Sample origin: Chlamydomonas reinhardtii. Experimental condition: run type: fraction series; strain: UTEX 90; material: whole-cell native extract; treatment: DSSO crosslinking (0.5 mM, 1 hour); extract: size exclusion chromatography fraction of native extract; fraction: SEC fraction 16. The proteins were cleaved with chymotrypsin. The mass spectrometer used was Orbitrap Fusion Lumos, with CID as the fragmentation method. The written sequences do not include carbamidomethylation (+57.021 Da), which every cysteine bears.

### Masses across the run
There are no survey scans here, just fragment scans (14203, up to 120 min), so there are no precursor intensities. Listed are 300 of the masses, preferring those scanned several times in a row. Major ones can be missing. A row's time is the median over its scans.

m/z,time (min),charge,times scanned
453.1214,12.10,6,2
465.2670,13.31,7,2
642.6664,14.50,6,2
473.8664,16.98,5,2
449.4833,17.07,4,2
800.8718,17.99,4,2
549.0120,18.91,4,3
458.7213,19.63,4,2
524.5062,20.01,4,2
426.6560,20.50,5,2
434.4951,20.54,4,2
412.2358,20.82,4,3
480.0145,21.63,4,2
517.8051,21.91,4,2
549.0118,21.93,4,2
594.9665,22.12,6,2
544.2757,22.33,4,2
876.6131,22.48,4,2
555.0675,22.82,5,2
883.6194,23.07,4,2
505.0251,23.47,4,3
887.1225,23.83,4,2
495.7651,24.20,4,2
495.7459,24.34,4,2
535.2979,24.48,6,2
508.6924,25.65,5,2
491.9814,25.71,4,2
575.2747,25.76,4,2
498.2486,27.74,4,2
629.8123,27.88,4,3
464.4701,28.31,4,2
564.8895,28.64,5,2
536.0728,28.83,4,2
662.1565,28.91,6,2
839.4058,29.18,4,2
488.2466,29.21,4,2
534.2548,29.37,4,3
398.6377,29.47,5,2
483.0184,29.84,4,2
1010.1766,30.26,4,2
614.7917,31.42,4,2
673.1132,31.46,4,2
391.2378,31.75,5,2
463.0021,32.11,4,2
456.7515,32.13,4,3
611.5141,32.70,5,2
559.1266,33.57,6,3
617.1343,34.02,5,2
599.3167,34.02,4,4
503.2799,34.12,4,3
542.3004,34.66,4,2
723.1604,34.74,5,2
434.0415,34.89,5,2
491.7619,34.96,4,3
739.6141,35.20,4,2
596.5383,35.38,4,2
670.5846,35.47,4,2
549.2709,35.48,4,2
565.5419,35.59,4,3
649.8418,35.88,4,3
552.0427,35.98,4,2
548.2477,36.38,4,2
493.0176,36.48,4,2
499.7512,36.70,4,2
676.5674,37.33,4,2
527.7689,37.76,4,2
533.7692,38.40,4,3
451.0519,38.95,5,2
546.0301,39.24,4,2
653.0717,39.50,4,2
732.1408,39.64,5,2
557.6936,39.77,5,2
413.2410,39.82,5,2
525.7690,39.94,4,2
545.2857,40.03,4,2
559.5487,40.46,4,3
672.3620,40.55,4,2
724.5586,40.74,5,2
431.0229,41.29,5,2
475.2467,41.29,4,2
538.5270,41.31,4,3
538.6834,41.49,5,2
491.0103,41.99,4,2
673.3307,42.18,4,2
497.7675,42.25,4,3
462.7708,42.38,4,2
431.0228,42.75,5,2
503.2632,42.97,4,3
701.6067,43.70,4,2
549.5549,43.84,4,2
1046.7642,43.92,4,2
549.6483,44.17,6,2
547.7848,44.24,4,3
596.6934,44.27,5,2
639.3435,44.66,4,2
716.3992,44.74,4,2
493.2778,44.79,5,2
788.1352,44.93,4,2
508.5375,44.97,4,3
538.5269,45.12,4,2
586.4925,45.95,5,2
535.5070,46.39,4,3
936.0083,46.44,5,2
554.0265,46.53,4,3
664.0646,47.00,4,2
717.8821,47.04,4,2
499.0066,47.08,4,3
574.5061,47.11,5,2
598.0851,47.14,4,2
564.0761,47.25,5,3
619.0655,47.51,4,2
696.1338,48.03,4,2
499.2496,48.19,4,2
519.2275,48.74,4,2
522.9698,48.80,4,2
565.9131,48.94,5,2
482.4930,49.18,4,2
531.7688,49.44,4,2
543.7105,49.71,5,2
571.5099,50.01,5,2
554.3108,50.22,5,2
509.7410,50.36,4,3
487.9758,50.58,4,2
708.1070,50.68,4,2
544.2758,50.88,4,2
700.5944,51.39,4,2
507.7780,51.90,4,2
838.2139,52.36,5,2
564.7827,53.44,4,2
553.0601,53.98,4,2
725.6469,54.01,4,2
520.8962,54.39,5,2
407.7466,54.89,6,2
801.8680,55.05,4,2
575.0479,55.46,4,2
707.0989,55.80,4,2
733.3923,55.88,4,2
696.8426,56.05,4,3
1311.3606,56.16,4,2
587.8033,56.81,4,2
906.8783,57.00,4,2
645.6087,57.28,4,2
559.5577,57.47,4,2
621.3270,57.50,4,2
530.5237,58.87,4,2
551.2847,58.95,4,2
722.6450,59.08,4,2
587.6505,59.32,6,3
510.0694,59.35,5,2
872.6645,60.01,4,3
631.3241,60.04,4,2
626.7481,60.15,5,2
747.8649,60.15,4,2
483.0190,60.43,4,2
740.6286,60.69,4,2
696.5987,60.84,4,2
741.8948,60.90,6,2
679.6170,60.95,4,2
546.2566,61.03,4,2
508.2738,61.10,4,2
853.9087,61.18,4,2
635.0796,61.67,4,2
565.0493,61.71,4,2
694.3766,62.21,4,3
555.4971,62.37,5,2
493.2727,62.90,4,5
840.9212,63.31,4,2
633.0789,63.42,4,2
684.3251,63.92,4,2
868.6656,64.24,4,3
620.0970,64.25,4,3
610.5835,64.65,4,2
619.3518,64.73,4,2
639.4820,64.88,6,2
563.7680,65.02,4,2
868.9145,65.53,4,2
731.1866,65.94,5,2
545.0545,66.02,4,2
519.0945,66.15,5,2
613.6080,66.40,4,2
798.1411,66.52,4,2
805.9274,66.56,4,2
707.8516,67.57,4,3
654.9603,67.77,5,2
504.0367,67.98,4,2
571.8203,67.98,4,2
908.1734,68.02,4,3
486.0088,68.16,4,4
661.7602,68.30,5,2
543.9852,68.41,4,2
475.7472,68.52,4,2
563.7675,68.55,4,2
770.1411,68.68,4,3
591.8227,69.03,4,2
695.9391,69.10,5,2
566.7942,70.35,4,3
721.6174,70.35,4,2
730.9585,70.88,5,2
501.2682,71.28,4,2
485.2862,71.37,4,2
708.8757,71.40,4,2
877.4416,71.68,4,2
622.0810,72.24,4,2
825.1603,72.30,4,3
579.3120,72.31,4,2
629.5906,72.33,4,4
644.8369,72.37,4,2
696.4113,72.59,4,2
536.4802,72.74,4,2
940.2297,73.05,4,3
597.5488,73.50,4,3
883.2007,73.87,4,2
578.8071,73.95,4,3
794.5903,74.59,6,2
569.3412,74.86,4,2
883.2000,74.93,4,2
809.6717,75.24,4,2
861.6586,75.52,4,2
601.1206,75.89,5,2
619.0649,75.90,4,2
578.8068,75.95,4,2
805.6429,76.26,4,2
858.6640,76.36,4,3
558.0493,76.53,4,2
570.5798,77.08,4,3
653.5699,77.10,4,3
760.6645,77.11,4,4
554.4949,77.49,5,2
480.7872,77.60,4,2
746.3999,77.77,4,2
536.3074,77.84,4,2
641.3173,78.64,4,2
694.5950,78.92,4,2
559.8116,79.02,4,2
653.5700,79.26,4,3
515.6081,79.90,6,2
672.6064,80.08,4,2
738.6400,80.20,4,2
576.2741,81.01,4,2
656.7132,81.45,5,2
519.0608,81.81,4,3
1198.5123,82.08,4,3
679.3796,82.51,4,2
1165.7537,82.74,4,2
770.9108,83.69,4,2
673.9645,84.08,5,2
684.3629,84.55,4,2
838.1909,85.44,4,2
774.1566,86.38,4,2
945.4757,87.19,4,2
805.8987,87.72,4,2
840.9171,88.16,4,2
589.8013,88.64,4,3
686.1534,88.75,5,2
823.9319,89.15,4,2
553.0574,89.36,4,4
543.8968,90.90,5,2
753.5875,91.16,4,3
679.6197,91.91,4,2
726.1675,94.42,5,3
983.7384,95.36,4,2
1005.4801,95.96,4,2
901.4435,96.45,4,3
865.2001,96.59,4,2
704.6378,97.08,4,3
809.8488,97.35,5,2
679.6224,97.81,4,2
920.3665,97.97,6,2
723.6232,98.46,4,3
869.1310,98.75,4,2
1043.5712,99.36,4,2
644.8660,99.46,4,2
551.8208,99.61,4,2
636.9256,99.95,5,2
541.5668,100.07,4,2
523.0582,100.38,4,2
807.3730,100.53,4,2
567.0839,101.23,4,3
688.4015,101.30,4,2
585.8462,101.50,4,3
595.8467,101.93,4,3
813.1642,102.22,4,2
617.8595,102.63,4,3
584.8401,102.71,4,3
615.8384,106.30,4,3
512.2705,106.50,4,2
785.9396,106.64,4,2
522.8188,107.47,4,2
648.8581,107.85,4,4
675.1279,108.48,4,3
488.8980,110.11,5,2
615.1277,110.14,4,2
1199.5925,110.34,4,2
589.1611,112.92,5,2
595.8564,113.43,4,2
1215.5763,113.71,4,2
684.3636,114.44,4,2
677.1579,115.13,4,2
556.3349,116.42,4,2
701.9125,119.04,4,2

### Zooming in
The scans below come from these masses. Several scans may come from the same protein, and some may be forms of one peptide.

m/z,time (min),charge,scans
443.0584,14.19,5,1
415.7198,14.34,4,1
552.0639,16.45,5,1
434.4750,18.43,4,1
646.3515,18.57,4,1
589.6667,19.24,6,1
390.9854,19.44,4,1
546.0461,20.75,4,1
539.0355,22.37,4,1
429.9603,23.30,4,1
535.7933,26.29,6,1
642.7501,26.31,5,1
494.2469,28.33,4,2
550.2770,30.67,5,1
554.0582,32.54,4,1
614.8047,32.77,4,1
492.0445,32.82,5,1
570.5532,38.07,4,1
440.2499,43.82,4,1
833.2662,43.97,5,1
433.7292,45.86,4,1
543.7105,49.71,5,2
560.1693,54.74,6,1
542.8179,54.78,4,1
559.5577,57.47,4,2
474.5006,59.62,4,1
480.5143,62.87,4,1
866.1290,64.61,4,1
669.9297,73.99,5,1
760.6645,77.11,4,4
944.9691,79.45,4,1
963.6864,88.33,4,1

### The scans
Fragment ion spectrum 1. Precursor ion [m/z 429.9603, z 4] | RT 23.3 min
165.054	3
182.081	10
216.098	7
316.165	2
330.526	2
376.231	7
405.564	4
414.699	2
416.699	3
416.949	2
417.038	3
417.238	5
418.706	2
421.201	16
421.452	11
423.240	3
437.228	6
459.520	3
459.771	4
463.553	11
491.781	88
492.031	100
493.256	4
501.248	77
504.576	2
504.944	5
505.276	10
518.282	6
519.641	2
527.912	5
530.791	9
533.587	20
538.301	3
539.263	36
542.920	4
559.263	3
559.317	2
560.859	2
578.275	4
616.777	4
Hits:
- TNIRDDELEHVKTM[+15.9949] | 0.95
Protein: Ubiquinol oxidase (CHLRE_03g172500v5, A8IEF7)
Peak labels: b2 216.098 | y5++ 316.165 | y7++ 437.228 | y11+++ 463.553 | y12+++ 501.248 | y13+++ 539.263 | y9++ 559.263 | y10++ 616.777

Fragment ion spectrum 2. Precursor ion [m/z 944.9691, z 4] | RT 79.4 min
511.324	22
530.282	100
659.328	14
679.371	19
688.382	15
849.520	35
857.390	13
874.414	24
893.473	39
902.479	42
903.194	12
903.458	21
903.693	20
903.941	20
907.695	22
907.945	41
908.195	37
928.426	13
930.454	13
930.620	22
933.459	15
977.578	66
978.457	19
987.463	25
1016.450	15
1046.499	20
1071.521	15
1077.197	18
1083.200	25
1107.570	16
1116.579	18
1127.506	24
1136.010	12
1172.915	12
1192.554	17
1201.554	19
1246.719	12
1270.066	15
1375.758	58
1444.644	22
Hits:
- AVVIQPAGLQPATEPTTEPTTEPATTETANTEPATEL | 0.90
Protein: CBM20 domain-containing protein (CHLRE_10g450500v5, A0A2K3DB45)
Peak labels: b5 511.324 | y5 530.282 | y6 659.328 | b9 849.520 | y8-NH3 857.390 | y8 874.414 | y9-NH3 928.426 | b10 977.578 | y10 1046.499 | b13 1246.719 | b14 1375.758

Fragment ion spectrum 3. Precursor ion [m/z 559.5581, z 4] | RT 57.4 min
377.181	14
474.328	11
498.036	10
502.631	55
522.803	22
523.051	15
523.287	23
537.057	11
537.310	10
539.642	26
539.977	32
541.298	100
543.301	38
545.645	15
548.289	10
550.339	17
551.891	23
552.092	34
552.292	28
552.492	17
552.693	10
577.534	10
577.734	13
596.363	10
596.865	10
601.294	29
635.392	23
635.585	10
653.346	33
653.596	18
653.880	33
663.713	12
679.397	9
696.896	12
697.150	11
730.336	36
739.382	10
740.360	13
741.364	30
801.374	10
Hits:
- SIREDEAKDLVRGTRITLY | 0.90
Protein: Heat shock protein 90C (HSP90C, Q66T67)
Peak labels: y13+++ 502.631 | y14+++ 545.645 | y10++ 596.363 | y10++ M+1 596.865 | b5 601.294 | y11++ 653.880 | b6 730.336 | b7 801.374

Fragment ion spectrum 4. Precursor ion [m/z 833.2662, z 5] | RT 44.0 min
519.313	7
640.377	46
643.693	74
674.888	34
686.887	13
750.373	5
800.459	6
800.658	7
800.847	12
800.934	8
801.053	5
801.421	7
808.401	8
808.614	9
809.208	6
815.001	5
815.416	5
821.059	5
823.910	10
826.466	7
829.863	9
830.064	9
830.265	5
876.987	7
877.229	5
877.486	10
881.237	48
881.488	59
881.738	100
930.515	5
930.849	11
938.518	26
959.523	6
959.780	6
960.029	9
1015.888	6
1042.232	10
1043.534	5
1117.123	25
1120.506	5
Hits:
- LGRVVDGLARPVDGKGAVQTKDSRAIESPAPGIVARRSVY picked at isotope +1 | 0.60
Protein: ATP synthase subunit alpha, chloroplastic (atpA, P26526), if the peptide is right
Peak labels: b10++ 519.313 | b6 640.377 | y18+++ 643.693 | b13++ 674.888 | y13++ 686.887 | b27+++ 930.515 | b27+++ M+1 930.849 | y27+++ 938.518 | b28+++ 959.523 | y30+++ 1042.232 | b22++ 1117.123

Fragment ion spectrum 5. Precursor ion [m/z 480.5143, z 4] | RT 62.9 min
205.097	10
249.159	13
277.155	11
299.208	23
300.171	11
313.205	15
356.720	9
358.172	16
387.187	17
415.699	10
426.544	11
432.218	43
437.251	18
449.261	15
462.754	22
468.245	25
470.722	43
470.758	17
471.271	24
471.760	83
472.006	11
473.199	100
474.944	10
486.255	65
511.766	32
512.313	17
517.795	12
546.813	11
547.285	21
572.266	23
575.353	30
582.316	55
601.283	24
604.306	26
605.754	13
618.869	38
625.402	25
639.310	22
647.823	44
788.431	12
Hits:
- LRELISNASDALDKARF | 0.90
Protein: Heat shock protein 90C (HSP90C, Q66T67)
Peak labels: b5++ 313.205 | b6++ 356.720 | int SDAL 387.187 | y12+++ 432.218 | b8++ 449.261 | y9++ 511.766 | y10++ 547.285 | y11++ 604.306 | b5 625.402 | y12-NH3++ 639.310 | y12++ 647.823

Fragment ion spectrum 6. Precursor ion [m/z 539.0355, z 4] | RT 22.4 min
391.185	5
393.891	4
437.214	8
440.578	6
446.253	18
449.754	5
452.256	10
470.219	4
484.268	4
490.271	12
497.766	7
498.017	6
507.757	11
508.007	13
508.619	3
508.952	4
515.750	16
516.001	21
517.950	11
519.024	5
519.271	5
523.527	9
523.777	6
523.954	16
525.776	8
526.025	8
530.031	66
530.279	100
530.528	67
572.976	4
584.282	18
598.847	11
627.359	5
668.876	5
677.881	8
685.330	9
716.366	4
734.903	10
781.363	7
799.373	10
Hits:
- RITTRKAPSGQGTNTFDRF | 0.90
Protein: Small ribosomal subunit protein uS10 domain-containing protein (CHLRE_16g660150v5, A0A2K3CTK0)
Peak labels: y6-H2O++ 391.185 | y3 437.214 | b13+++ 452.256 | y8-H2O++ 470.219 | b14+++ 490.271 | b15+++ 523.954 | b16+++ 572.976 | y4 584.282 | b11++ 598.847 | b12++ 627.359 | b13-H2O++ 668.876 | b13++ 677.881 | y5 685.330 | b14++ 734.903 | y6-H2O 781.363 | y6 799.373

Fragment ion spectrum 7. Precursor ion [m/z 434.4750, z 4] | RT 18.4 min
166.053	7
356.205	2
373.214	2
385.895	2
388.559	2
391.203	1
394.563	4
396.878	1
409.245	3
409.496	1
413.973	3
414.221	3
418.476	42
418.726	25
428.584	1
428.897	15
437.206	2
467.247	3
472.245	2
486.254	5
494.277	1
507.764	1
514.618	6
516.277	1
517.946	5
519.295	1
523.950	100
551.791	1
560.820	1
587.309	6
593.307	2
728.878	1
Hits:
- DARLKETEAQRTGIM[+15.9949] | 0.99
Protein: Uncharacterized protein (CHLRE_11g478800v5, A0A2K3D8I4)
Peak labels: y1 166.053 | int AQR 356.205 | parent-CH4SO++++ 418.476 | parent-CH4SO++++ M+1 418.726 | y4 437.206 | b12+++ 467.247 | b8++ 472.245 | b13+++ 486.254 | b9++ 507.764 | b14+++ 523.950 | y5 593.307 | b13++ 728.878

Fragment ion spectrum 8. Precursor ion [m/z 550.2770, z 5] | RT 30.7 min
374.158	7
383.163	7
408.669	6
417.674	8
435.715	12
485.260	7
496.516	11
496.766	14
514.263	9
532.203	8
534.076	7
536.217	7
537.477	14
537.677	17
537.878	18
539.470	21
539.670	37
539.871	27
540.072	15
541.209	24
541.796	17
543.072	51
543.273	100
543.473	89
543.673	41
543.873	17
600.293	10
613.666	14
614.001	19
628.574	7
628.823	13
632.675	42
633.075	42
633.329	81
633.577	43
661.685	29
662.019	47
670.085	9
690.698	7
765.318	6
Hits:
- AM[+15.9949]TRDSSSGGSIRLITLDGTGAHHKY | 0.60
Protein: proteasome endopeptidase complex (CHLRE_12g531100v5, A8IVY4), if the peptide is right
Peak labels: b7-H2O++ 374.158 | b7++ 383.163 | b8-H2O++ 417.674 | y8++ 435.715 | parent-CH4SO^5 537.477 | parent-CH4SO^5 M+1 537.677 | parent-CH4SO^5 M+2 537.878 | y11++ 600.293 | y17+++ 613.666 | y17+++ M+1 614.001 | y18+++ 632.675 | y19+++ 661.685 | y19+++ M+1 662.019 | y20+++ 690.698 | b7 765.318

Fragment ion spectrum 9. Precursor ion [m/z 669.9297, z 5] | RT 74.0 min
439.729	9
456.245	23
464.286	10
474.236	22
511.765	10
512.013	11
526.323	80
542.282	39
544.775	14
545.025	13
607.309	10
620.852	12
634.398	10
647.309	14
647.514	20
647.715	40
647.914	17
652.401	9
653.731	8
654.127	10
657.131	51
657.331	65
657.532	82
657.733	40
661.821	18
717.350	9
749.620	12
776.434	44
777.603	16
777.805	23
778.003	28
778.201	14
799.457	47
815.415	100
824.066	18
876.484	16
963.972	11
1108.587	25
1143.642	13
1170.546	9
Hits:
- DRDRDREKDRERDRDRDRDRERDSK | 0.25
- [-17.0265]-QLQQQREFEDQLKAAEAAERDM[+15.9949]ASRREL | 0.05
More than one sequence is compatible with the scan.
Peak labels, assuming the first: no assignments

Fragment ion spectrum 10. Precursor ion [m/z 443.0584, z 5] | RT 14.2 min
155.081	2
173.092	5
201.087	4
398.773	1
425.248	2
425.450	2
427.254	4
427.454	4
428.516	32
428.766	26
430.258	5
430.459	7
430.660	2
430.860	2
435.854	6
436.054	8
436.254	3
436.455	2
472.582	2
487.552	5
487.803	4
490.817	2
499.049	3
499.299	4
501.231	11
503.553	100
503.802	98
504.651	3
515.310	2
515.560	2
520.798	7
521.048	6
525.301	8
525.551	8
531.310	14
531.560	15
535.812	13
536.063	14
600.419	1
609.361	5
Hits:
- AEGKDAQKKKM[+15.9949]PSPVKRALL | 0.90
Protein: Uncharacterized protein (CHLRE_12g494750v5, A8JDN4)
Peak labels: a2 173.092 | b2 201.087 | y7++ 398.773 | parent-CH4SO^5 430.258 | parent-CH4SO^5 M+1 430.459 | parent-CH4SO^5 M+2 430.660 | parent-CH4SO^5 M+3 430.860 | b13+++ 472.582 | y9++ 490.817 | b5 501.231 | y13+++ 504.651 | y5 600.419 | y16+++ 609.361

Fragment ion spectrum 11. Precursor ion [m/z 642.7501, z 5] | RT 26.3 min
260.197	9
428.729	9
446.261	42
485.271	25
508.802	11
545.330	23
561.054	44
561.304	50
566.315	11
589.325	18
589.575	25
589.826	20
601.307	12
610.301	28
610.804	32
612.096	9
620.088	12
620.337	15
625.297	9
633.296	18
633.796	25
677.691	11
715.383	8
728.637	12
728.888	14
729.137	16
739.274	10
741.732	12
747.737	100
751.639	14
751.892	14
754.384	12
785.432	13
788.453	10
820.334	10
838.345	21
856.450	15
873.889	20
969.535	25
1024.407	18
Hits:
- GLKGAKDADLPITKGPQTTGEN[+0.9840]GKGGSVRSRL | 0.55
Protein: Photosystem I reaction center subunit VI, chloroplastic (PSAH, P13352), if the peptide is right
Peak labels: b9++ 428.729 | b10++ 485.271 | y10++ 508.802 | y11++ 566.315 | y18+++ 601.307 | y20+++ 677.691 | y21+++ 715.383 | y22+++ 747.737 | y23+++ 785.432 | b9 856.450 | b10 969.535

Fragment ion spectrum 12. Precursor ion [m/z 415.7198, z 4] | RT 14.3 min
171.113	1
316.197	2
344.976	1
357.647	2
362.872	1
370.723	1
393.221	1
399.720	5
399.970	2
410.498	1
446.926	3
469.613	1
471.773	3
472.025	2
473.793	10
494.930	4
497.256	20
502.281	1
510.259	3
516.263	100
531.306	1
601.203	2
Hits:
- IGGSM[+15.9949]HDVRSKSRTL | 0.90
Protein: Glutamine synthetase cytosolic isozyme (GLN1, Q42688)
Peak labels: b2 171.113 | y8+++ 316.197 | b7++ 357.647 | parent-CH4SO++++ 399.720 | parent-CH4SO++++ M+1 399.970 | y8++ 473.793 | y13+++ 497.256 | b14+++ 510.259 | y14+++ 516.263 | y9++ 531.306

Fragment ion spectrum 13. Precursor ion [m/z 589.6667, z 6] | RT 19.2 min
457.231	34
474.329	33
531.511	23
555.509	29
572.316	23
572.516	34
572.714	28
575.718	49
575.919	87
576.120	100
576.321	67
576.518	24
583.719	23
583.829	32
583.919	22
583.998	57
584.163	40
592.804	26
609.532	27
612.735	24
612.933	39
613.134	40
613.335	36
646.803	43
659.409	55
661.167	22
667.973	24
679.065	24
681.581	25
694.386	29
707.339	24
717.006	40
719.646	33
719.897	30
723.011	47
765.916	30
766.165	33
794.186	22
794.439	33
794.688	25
Hits:
- AKKGKVVVEGVNQGQKHLKPKM[+15.9949]ENETGQIKTL | 0.60
Protein: KOW domain-containing protein (CHLRE_16g652550v5, A8J9D9), if the peptide is right
Peak labels: y4 474.329 | y6 659.409

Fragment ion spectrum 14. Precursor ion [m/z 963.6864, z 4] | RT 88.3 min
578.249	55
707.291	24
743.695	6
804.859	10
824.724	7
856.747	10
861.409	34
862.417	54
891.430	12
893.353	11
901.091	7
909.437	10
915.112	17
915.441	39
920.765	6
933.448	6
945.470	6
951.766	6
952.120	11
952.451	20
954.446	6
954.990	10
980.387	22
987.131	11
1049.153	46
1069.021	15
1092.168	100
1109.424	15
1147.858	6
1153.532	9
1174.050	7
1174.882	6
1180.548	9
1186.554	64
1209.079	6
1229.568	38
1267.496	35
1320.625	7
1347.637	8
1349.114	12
Hits:
- CRSGSAPDTQVISDNVKHYLDQISAESGEEPSVEM[+15.9949] | 0.90
Protein: proteasome endopeptidase complex (CHLRE_12g531100v5, A8IVY4)
Peak labels: y5 578.249 | y6 707.291 | b20+++ 743.695 | b22+++ 824.724 | b23+++ 862.417 | b24+++ 891.430 | y8 893.353 | b25+++ 915.112 | b25+++ M+1 915.441 | y9 980.387 | b27+++ 987.131 | b29+++ 1049.153 | b30+++ 1092.168 | y10 1109.424 | b32+++ 1153.532 | y21-H2O++ 1180.548 | b33+++ 1186.554 | b34+++ 1229.568 | y12 1267.496

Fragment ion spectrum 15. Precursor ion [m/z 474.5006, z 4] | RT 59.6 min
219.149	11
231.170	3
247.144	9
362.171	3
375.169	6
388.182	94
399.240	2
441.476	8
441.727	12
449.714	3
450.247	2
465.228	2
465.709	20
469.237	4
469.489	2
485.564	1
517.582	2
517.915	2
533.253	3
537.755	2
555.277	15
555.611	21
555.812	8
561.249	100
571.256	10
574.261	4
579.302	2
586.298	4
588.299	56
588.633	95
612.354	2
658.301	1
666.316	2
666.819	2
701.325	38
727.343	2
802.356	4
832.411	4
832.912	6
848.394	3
Hits:
- HRDLCRVCENIPIVL picked at isotope +1 | 0.75
Protein: GTP-binding nuclear protein (CHLRE_03g191050v5, A8IRX5), if the peptide is right
Peak labels: y2 231.170 | b12+++ 517.582 | b12+++ M+1 517.915 | b13+++ 555.277 | b13+++ M+1 555.611 | b14+++ 588.299 | b14+++ M+1 588.633 | b11++ 727.343 | b13++ 832.411 | b13++ M+1 832.912

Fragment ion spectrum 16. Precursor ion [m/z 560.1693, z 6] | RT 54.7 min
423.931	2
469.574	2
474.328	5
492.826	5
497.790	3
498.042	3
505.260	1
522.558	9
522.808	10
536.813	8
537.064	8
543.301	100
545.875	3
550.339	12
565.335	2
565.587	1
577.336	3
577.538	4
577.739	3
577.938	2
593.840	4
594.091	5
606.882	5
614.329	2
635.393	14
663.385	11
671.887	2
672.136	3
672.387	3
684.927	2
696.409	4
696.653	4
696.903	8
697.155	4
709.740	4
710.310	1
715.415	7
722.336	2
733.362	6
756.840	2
Hits:
- VIHIERVSKDKKNGAVVNVGIDPSKVVITKL | 0.60
Protein: Uncharacterized protein (CHLRE_01g040000v5, A8HMG7), if the peptide is right
Peak labels: y12+++ 423.931 | y4 474.328 | y9++ 492.826 | y10++ 550.339 | y11++ 606.882 | y12++ 635.393 | b18+++ 663.385 | y13++ 684.927 | b19+++ 696.409 | b20+++ 715.415

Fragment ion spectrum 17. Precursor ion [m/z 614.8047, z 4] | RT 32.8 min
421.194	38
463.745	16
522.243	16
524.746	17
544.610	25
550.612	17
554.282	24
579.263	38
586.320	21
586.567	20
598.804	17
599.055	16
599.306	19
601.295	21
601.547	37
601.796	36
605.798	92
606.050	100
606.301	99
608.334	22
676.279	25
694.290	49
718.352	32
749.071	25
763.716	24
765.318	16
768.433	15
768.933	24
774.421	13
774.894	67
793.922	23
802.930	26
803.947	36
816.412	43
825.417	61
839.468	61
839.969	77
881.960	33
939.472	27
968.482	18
Hits:
- AM[+15.9949]TRDSSSGGSIRLITLDGTGAHH | 0.90
Protein: proteasome endopeptidase complex (CHLRE_12g531100v5, A8IVY4)
Peak labels: y4 421.194 | y5 522.243 | b16+++ 550.612 | y6 579.263 | parent-CH4SO++++ 598.804 | parent-CH4SO++++ M+1 599.055 | parent-CH4SO++++ M+2 599.306 | y7-H2O 676.279 | y7 694.290 | b14++ 718.352 | b7 765.318 | y15++ 774.421 | b15++ 774.894 | y16-H2O++ 793.922 | y16++ 802.930 | b16-H2O++ 816.412 | b16++ 825.417 | b17++ 881.960 | b18++ 939.472

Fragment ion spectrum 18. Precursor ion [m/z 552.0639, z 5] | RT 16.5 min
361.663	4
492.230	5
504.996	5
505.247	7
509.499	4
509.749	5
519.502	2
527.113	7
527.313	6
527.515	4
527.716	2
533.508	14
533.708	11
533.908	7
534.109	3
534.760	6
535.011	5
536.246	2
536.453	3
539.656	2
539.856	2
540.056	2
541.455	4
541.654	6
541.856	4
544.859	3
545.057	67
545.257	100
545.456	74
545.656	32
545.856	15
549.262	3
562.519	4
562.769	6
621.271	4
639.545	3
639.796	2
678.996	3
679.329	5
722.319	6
Hits:
- ALKEGSRDSADKDM[+15.9949]VVSTQTEEKSE | 0.60
Protein: Uncharacterized protein (CHLRE_07g352850v5, A8IUC3), if the peptide is right
Peak labels: y6++ 361.663 | y4 492.230 | y5 621.271 | b19+++ 678.996 | b19+++ M+1 679.329 | y6 722.319

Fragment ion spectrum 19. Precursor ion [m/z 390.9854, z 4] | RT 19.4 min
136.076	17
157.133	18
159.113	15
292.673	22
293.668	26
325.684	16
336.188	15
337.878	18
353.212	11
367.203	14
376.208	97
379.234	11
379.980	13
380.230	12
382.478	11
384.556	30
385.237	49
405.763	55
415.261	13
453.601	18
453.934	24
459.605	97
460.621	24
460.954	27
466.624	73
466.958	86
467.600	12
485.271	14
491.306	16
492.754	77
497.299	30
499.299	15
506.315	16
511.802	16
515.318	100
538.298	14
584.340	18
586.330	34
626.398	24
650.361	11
Hits:
- ALKRILDTPSRKY | 0.90
Protein: Cyanobacterial-type MPBQ/MSBQ methyltransferase (CHLRE_14g624350v5, Q6WEE4)
Peak labels: immonium Y 136.076 | a2 157.133 | y5++ 325.684 | y6-H2O++ 367.203 | y6++ 376.208 | b7++ 405.763 | y11+++ 459.605 | b12+++ 460.621 | b12+++ M+1 460.954 | y12+++ 497.299 | y9-NH3++ 538.298 | y5 650.361

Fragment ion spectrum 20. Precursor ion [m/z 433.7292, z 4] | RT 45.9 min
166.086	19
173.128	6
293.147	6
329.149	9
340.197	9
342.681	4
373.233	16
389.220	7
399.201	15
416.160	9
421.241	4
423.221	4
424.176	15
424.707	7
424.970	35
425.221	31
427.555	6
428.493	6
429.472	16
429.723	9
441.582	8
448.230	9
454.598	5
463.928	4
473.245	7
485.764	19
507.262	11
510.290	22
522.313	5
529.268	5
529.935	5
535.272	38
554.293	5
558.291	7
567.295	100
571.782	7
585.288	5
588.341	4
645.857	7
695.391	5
Hits:
- KWFKESELVHSRW | 0.99
Protein: Chlorophyll a-b binding protein, chloroplastic (LhcI-5, Q75VY6)
Peak labels: y4++ 293.147 | y5++ 342.681 | parent-NH3++++ 429.472 | parent-NH3++++ M+1 429.723 | y3 448.230 | y11+++ 473.245 | y8++ 507.262 | y12+++ 535.272 | y9++ 571.782 | y4 585.288

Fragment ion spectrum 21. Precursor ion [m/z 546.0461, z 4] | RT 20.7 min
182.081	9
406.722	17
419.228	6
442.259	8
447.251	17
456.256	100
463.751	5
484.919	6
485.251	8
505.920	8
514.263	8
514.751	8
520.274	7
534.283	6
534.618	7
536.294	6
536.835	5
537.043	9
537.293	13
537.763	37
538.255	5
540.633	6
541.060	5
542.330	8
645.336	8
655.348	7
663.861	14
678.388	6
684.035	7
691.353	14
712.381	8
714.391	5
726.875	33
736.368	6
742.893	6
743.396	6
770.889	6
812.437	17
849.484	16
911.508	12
Hits:
- KLAPASESAANTQDRVPVGAKA | 0.90
Protein: Cyanobacterial-type MPBQ/MSBQ methyltransferase (CHLRE_14g624350v5, Q6WEE4)
Peak labels: y12+++ 419.228 | b10++ 463.751 | b15+++ 514.263 | y6 542.330 | b20+++ 655.348 | y13++ 663.861 | y15++ 742.893 | y15++ M+1 743.396 | b15++ 770.889

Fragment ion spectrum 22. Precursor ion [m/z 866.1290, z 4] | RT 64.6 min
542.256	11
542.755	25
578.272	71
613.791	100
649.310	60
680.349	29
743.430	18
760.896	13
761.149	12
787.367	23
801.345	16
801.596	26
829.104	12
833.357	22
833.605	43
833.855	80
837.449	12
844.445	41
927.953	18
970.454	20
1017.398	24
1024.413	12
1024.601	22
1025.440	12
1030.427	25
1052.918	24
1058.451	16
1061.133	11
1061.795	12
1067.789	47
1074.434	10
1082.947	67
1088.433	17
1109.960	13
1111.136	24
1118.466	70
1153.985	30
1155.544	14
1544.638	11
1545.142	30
Hits:
- AGEGVQGSAAAAGGAAADDDDEEVDDSGVEQKDIEL | 0.60
Protein: NAC-A/B domain-containing protein (CHLRE_15g635600v5, A0A2K3CWF7), if the peptide is right
Peak labels: b6 542.256 | b12 970.454 | y18++ 1025.440 | y19-NH3++ 1074.434 | y19++ 1082.947 | y20-NH3++ 1109.960 | y20++ 1118.466 | y21++ 1153.985 | b15 1155.544 | b33++ 1544.638 | b33++ M+1 1545.142

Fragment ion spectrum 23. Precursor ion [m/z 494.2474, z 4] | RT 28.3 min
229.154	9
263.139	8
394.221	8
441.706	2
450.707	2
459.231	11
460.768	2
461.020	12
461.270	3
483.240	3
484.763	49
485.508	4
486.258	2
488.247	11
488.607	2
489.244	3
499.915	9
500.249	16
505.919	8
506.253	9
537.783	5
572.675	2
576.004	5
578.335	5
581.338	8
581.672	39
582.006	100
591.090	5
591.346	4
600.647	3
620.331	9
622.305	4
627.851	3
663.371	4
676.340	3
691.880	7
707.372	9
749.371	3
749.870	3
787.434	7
Hits:
- RSGSAPDTQVISDNVKHY | 0.25
Protein: proteasome endopeptidase complex (CHLRE_12g531100v5, A8IVY4), if the peptide is right
Peak labels: b9-H2O++ 441.706 | b9++ 450.707 | b5 459.231 | y8++ 488.247 | b10++ 500.249 | y13+++ 505.919 | y13+++ M+1 506.253 | y9++ 537.783 | y13-H2O++ 749.371 | y13-NH3++ 749.870

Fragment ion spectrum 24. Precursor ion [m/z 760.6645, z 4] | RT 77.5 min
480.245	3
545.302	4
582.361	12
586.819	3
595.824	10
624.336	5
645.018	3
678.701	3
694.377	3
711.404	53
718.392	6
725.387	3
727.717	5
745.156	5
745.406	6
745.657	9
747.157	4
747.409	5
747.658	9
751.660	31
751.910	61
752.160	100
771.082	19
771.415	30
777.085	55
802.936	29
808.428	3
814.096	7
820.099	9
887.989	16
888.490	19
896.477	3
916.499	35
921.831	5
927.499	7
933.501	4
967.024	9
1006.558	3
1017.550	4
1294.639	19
Hits:
- LQLQVEPPTTTGGIPATIEAVEKRKAEY | 0.90
Protein: Uncharacterized protein (CHLRE_11g478800v5, A0A2K3D8I4)
Peak labels: b5 582.361 | y18+++ 645.018 | y19+++ 678.701 | b6-NH3 694.377 | b6 711.404 | y13-H2O++ 745.406 | y22+++ 777.085 | y14++ 802.936 | y23+++ 820.099 | y16++ 887.989 | b8-NH3 888.490 | y17++ 916.499 | y26+++ 933.501 | y18++ 967.024 | b9 1006.558 | y19++ 1017.550

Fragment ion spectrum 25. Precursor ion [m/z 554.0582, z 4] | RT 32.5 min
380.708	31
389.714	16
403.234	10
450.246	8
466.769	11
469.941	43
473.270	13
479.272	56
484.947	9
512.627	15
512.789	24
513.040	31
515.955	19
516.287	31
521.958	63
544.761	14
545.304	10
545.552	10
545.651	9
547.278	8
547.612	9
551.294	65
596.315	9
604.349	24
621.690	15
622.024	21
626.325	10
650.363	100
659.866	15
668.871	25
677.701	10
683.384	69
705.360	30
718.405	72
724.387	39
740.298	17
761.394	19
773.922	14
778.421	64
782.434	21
Hits:
- GVRAVPIRKDDEVQVTRGAF | 0.90
Protein: Uncharacterized protein (CHLRE_01g040000v5, A8HMG7)
Peak labels: y7-H2O++ 380.708 | y7++ 389.714 | b11+++ 403.234 | y4 450.246 | b13+++ 479.272 | b14+++ 521.958 | y5 551.294 | b11++ 604.349 | y6 650.363 | b12-H2O++ 659.866 | b12++ 668.871 | b19+++ 683.384 | b13++ 718.405 | y7-NH3 761.394 | b14-NH3++ 773.922 | y7 778.421 | b14++ 782.434

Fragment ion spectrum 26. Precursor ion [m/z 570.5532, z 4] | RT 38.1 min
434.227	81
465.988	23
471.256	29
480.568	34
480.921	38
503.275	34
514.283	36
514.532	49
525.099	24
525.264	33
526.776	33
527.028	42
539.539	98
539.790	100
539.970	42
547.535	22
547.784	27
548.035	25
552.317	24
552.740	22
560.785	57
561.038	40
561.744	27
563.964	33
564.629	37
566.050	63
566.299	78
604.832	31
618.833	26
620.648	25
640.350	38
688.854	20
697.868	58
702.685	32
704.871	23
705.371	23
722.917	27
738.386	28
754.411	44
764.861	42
Hits:
- QRKLSEEEAAAVRYPTARGF | 0.60
Protein: ubiquitinyl hydrolase 1 (CHLRE_07g336200v5, A0A2K3DKA3), if the peptide is right
Peak labels: parent-H2O++++ 566.050 | parent-NH3++++ 566.299 | y11++ 604.832 | y12++ 640.350 | y13++ 704.871 | b19+++ 705.371

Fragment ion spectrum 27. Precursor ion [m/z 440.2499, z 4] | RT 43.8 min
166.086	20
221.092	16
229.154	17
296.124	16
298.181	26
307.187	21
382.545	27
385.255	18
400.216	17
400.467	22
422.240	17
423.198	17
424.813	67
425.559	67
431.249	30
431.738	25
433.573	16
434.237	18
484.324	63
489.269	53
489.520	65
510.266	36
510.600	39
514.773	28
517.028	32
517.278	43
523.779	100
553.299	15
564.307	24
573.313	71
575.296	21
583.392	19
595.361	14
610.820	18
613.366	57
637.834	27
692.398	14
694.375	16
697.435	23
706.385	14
Hits:
- EKKYEPTIGVEVRPL | 0.90
Protein: GTP-binding nuclear protein (CHLRE_03g191050v5, A8IRX5)
Peak labels: y2 229.154 | y5-H2O++ 298.181 | y5++ 307.187 | b10+++ 382.545 | y3 385.255 | b11+++ 425.559 | y4 484.324 | b9-H2O++ 514.773 | b9++ 523.779 | b10-H2O++ 564.307 | b10++ 573.313 | y5-H2O 595.361 | y5 613.366 | b11++ 637.834

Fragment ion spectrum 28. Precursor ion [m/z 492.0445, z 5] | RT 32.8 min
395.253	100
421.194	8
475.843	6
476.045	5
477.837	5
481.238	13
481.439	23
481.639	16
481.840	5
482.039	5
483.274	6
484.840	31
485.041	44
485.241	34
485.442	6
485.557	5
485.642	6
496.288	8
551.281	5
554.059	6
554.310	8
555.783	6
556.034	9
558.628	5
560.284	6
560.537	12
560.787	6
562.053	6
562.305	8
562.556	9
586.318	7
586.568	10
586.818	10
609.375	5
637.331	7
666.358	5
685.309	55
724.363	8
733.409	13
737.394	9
Hits:
- AM[+15.9949]TRDSSSGGSIRLITLDGTGAHH | 0.30
Protein: proteasome endopeptidase complex (CHLRE_12g531100v5, A8IVY4), if the peptide is right
Peak labels: y4 421.194 | y23^5 477.837 | y12-NH3++ 637.331 | y14-NH3++ 737.394

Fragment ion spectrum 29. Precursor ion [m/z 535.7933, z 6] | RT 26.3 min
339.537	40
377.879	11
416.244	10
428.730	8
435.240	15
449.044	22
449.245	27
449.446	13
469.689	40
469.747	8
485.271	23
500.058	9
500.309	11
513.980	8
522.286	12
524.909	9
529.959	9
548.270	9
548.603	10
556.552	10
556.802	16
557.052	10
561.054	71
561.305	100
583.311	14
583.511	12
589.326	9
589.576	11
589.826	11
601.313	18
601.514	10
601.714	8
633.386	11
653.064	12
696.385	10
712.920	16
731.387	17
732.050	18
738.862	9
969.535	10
Hits:
- GLKGAKDADLPITKGPQTTGEN[+0.9840]GKGGSVRSRL | 0.45
Protein: Photosystem I reaction center subunit VI, chloroplastic (PSAH, P13352), if the peptide is right
Peak labels: y10+++ 339.537 | y11+++ 377.879 | y8++ 416.244 | b9++ 428.730 | b10++ 485.271 | y18+++ 601.313 | b22+++ 732.050 | b10 969.535

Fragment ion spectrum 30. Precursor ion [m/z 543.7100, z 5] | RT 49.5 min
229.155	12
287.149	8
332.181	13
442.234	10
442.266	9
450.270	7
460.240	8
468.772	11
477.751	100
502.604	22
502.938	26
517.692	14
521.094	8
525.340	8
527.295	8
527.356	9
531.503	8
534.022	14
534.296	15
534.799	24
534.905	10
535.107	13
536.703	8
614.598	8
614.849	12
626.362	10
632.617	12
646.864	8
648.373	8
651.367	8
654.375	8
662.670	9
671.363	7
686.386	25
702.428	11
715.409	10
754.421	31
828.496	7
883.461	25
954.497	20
Hits:
- TSKNVKNLEKVCADLIKGAKEKQL | 0.60
Protein: Small ribosomal subunit protein uS10 domain-containing protein (CHLRE_16g660150v5, A0A2K3CTK0), if the peptide is right
Peak labels: y8-H2O++ 442.266 | y17+++ 648.373 | y18+++ 686.386 | b7-H2O 754.421

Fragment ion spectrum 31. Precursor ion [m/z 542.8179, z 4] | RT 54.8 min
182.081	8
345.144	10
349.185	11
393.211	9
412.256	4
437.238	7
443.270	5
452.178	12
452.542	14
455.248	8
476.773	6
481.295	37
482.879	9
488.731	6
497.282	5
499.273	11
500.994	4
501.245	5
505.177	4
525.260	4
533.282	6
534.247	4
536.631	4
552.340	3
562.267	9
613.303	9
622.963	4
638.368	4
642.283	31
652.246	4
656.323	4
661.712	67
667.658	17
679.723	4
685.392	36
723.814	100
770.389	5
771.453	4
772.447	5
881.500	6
Hits: unassigned

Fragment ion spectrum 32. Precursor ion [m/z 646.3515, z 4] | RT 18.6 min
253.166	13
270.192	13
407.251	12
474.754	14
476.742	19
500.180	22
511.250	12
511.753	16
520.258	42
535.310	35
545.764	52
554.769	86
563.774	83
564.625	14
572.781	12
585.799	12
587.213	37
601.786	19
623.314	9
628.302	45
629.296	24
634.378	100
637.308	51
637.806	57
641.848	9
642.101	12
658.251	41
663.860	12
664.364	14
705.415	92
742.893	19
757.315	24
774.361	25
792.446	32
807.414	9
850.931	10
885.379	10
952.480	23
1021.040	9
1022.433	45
Compared with scan 21, this peptide measures about 401.22 Da heavier. The peaks in common include scan 21's y13++ and y15++. Shifted by that mass, divided by the ion's charge: scan 21's b10++ to 664.364 (b14++ here).
Hits:
- TATKKLAPASESAANTQDRVPVGAKA | 0.60
Protein: Cyanobacterial-type MPBQ/MSBQ methyltransferase (CHLRE_14g624350v5, Q6WEE4), if the peptide is right
Peak labels: parent-H2O++++ 641.848 | parent-NH3++++ 642.101 | y13++ 663.860 | b14++ 664.364 | y15++ 742.893 | y16++ 807.414 | y17++ 850.931 | b20++ 1021.040

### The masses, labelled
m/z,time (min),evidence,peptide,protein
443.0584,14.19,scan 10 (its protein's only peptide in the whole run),AEGKDAQKKKM[+15.9949]PSPVKRALL,Uncharacterized protein (A8JDN4) (rests on one peptide)
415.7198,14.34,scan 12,IGGSM[+15.9949]HDVRSKSRTL,GLN1
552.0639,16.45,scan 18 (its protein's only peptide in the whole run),ALKEGSRDSADKDM[+15.9949]VVSTQTEEKSE (uncertain),"Uncharacterized protein (A8IUC3), if the peptide is right (rests on one peptide)"
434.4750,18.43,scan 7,DARLKETEAQRTGIM[+15.9949],Uncharacterized protein (A0A2K3D8I4)
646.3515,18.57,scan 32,TATKKLAPASESAANTQDRVPVGAKA (uncertain),"Cyanobacterial-type MPBQ/MSBQ methyltransferase (Q6WEE4), if the peptide is right"
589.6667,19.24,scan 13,AKKGKVVVEGVNQGQKHLKPKM[+15.9949]ENETGQIKTL (uncertain),"KOW domain-containing protein (A8J9D9), if the peptide is right"
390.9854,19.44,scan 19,ALKRILDTPSRKY,Cyanobacterial-type MPBQ/MSBQ methyltransferase (Q6WEE4)
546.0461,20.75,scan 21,KLAPASESAANTQDRVPVGAKA,Cyanobacterial-type MPBQ/MSBQ methyltransferase (Q6WEE4)
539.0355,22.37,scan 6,RITTRKAPSGQGTNTFDRF,Small ribosomal subunit protein uS10 domain-containing protein (A0A2K3CTK0)
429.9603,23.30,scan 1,TNIRDDELEHVKTM[+15.9949],Ubiquinol oxidase (A8IEF7)
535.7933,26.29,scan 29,GLKGAKDADLPITKGPQTTGEN[+0.9840]GKGGSVRSRL (only a guess),"PSAH, if the peptide is right"
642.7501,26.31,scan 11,GLKGAKDADLPITKGPQTTGEN[+0.9840]GKGGSVRSRL (uncertain),"PSAH, if the peptide is right"
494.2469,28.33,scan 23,RSGSAPDTQVISDNVKHY (only a guess),"proteasome endopeptidase complex (A8IVY4), if the peptide is right"
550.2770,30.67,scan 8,AM[+15.9949]TRDSSSGGSIRLITLDGTGAHHKY (uncertain),"proteasome endopeptidase complex (A8IVY4), if the peptide is right"
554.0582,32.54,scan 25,GVRAVPIRKDDEVQVTRGAF,Uncharacterized protein (A8HMG7)
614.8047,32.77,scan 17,AM[+15.9949]TRDSSSGGSIRLITLDGTGAHH,proteasome endopeptidase complex (A8IVY4)
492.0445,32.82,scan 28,AM[+15.9949]TRDSSSGGSIRLITLDGTGAHH (only a guess),"proteasome endopeptidase complex (A8IVY4), if the peptide is right"
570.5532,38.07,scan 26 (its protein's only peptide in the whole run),QRKLSEEEAAAVRYPTARGF (uncertain),"ubiquitinyl hydrolase 1 (A0A2K3DKA3), if the peptide is right (rests on one peptide)"
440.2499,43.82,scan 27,EKKYEPTIGVEVRPL,GTP-binding nuclear protein (A8IRX5)
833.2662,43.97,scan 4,LGRVVDGLARPVDGKGAVQTKDSRAIESPAPGIVARRSVY picked at isotope +1 (uncertain),"atpA, if the peptide is right"
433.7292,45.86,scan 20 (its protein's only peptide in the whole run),KWFKESELVHSRW,LhcI-5 (rests on one peptide)
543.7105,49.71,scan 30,TSKNVKNLEKVCADLIKGAKEKQL (uncertain),"Small ribosomal subunit protein uS10 domain-containing protein (A0A2K3CTK0), if the peptide is right"
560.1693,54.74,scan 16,VIHIERVSKDKKNGAVVNVGIDPSKVVITKL (uncertain),"Uncharacterized protein (A8HMG7), if the peptide is right"
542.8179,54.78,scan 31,not assigned,-
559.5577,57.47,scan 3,SIREDEAKDLVRGTRITLY,HSP90C
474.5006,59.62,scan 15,HRDLCRVCENIPIVL picked at isotope +1 (uncertain),"GTP-binding nuclear protein (A8IRX5), if the peptide is right"
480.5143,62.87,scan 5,LRELISNASDALDKARF,HSP90C
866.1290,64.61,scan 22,AGEGVQGSAAAAGGAAADDDDEEVDDSGVEQKDIEL (uncertain),"NAC-A/B domain-containing protein (A0A2K3CWF7), if the peptide is right"
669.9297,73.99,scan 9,DRDRDREKDRERDRDRDRDRERDSK (only a guess),-
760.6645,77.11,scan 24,LQLQVEPPTTTGGIPATIEAVEKRKAEY,Uncharacterized protein (A0A2K3D8I4)
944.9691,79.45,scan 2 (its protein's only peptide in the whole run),AVVIQPAGLQPATEPTTEPTTEPATTETANTEPATEL,CBM20 domain-containing protein (A0A2K3DB45) (rests on one peptide)
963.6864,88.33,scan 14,CRSGSAPDTQVISDNVKHYLDQISAESGEEPSVEM[+15.9949],proteasome endopeptidase complex (A8IVY4)

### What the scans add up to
- Scans 3 and 5: 2 peptides of Heat shock protein 90C (HSP90C, Q66T67). These scans cover residues 108-124 and 236-254 of its 810 residues.
- Scans 7 and 24: 2 peptides of Uncharacterized protein (CHLRE_11g478800v5, A0A2K3D8I4). These scans cover residues 194-208 and 425-452 of its 678 residues.
- Scans 14 and 17: 2 peptides of proteasome endopeptidase complex (CHLRE_12g531100v5, A8IVY4). These scans cover residues 61-95 and 180-203 of its 241 residues. Scans 8, 23 and 28 may belong here too.
- Scans 19 and 21: 2 peptides of Cyanobacterial-type MPBQ/MSBQ methyltransferase (CHLRE_14g624350v5, Q6WEE4). These scans cover residues 107-119 and 404-425 of its 425 residues. Scan 32 may belong here too.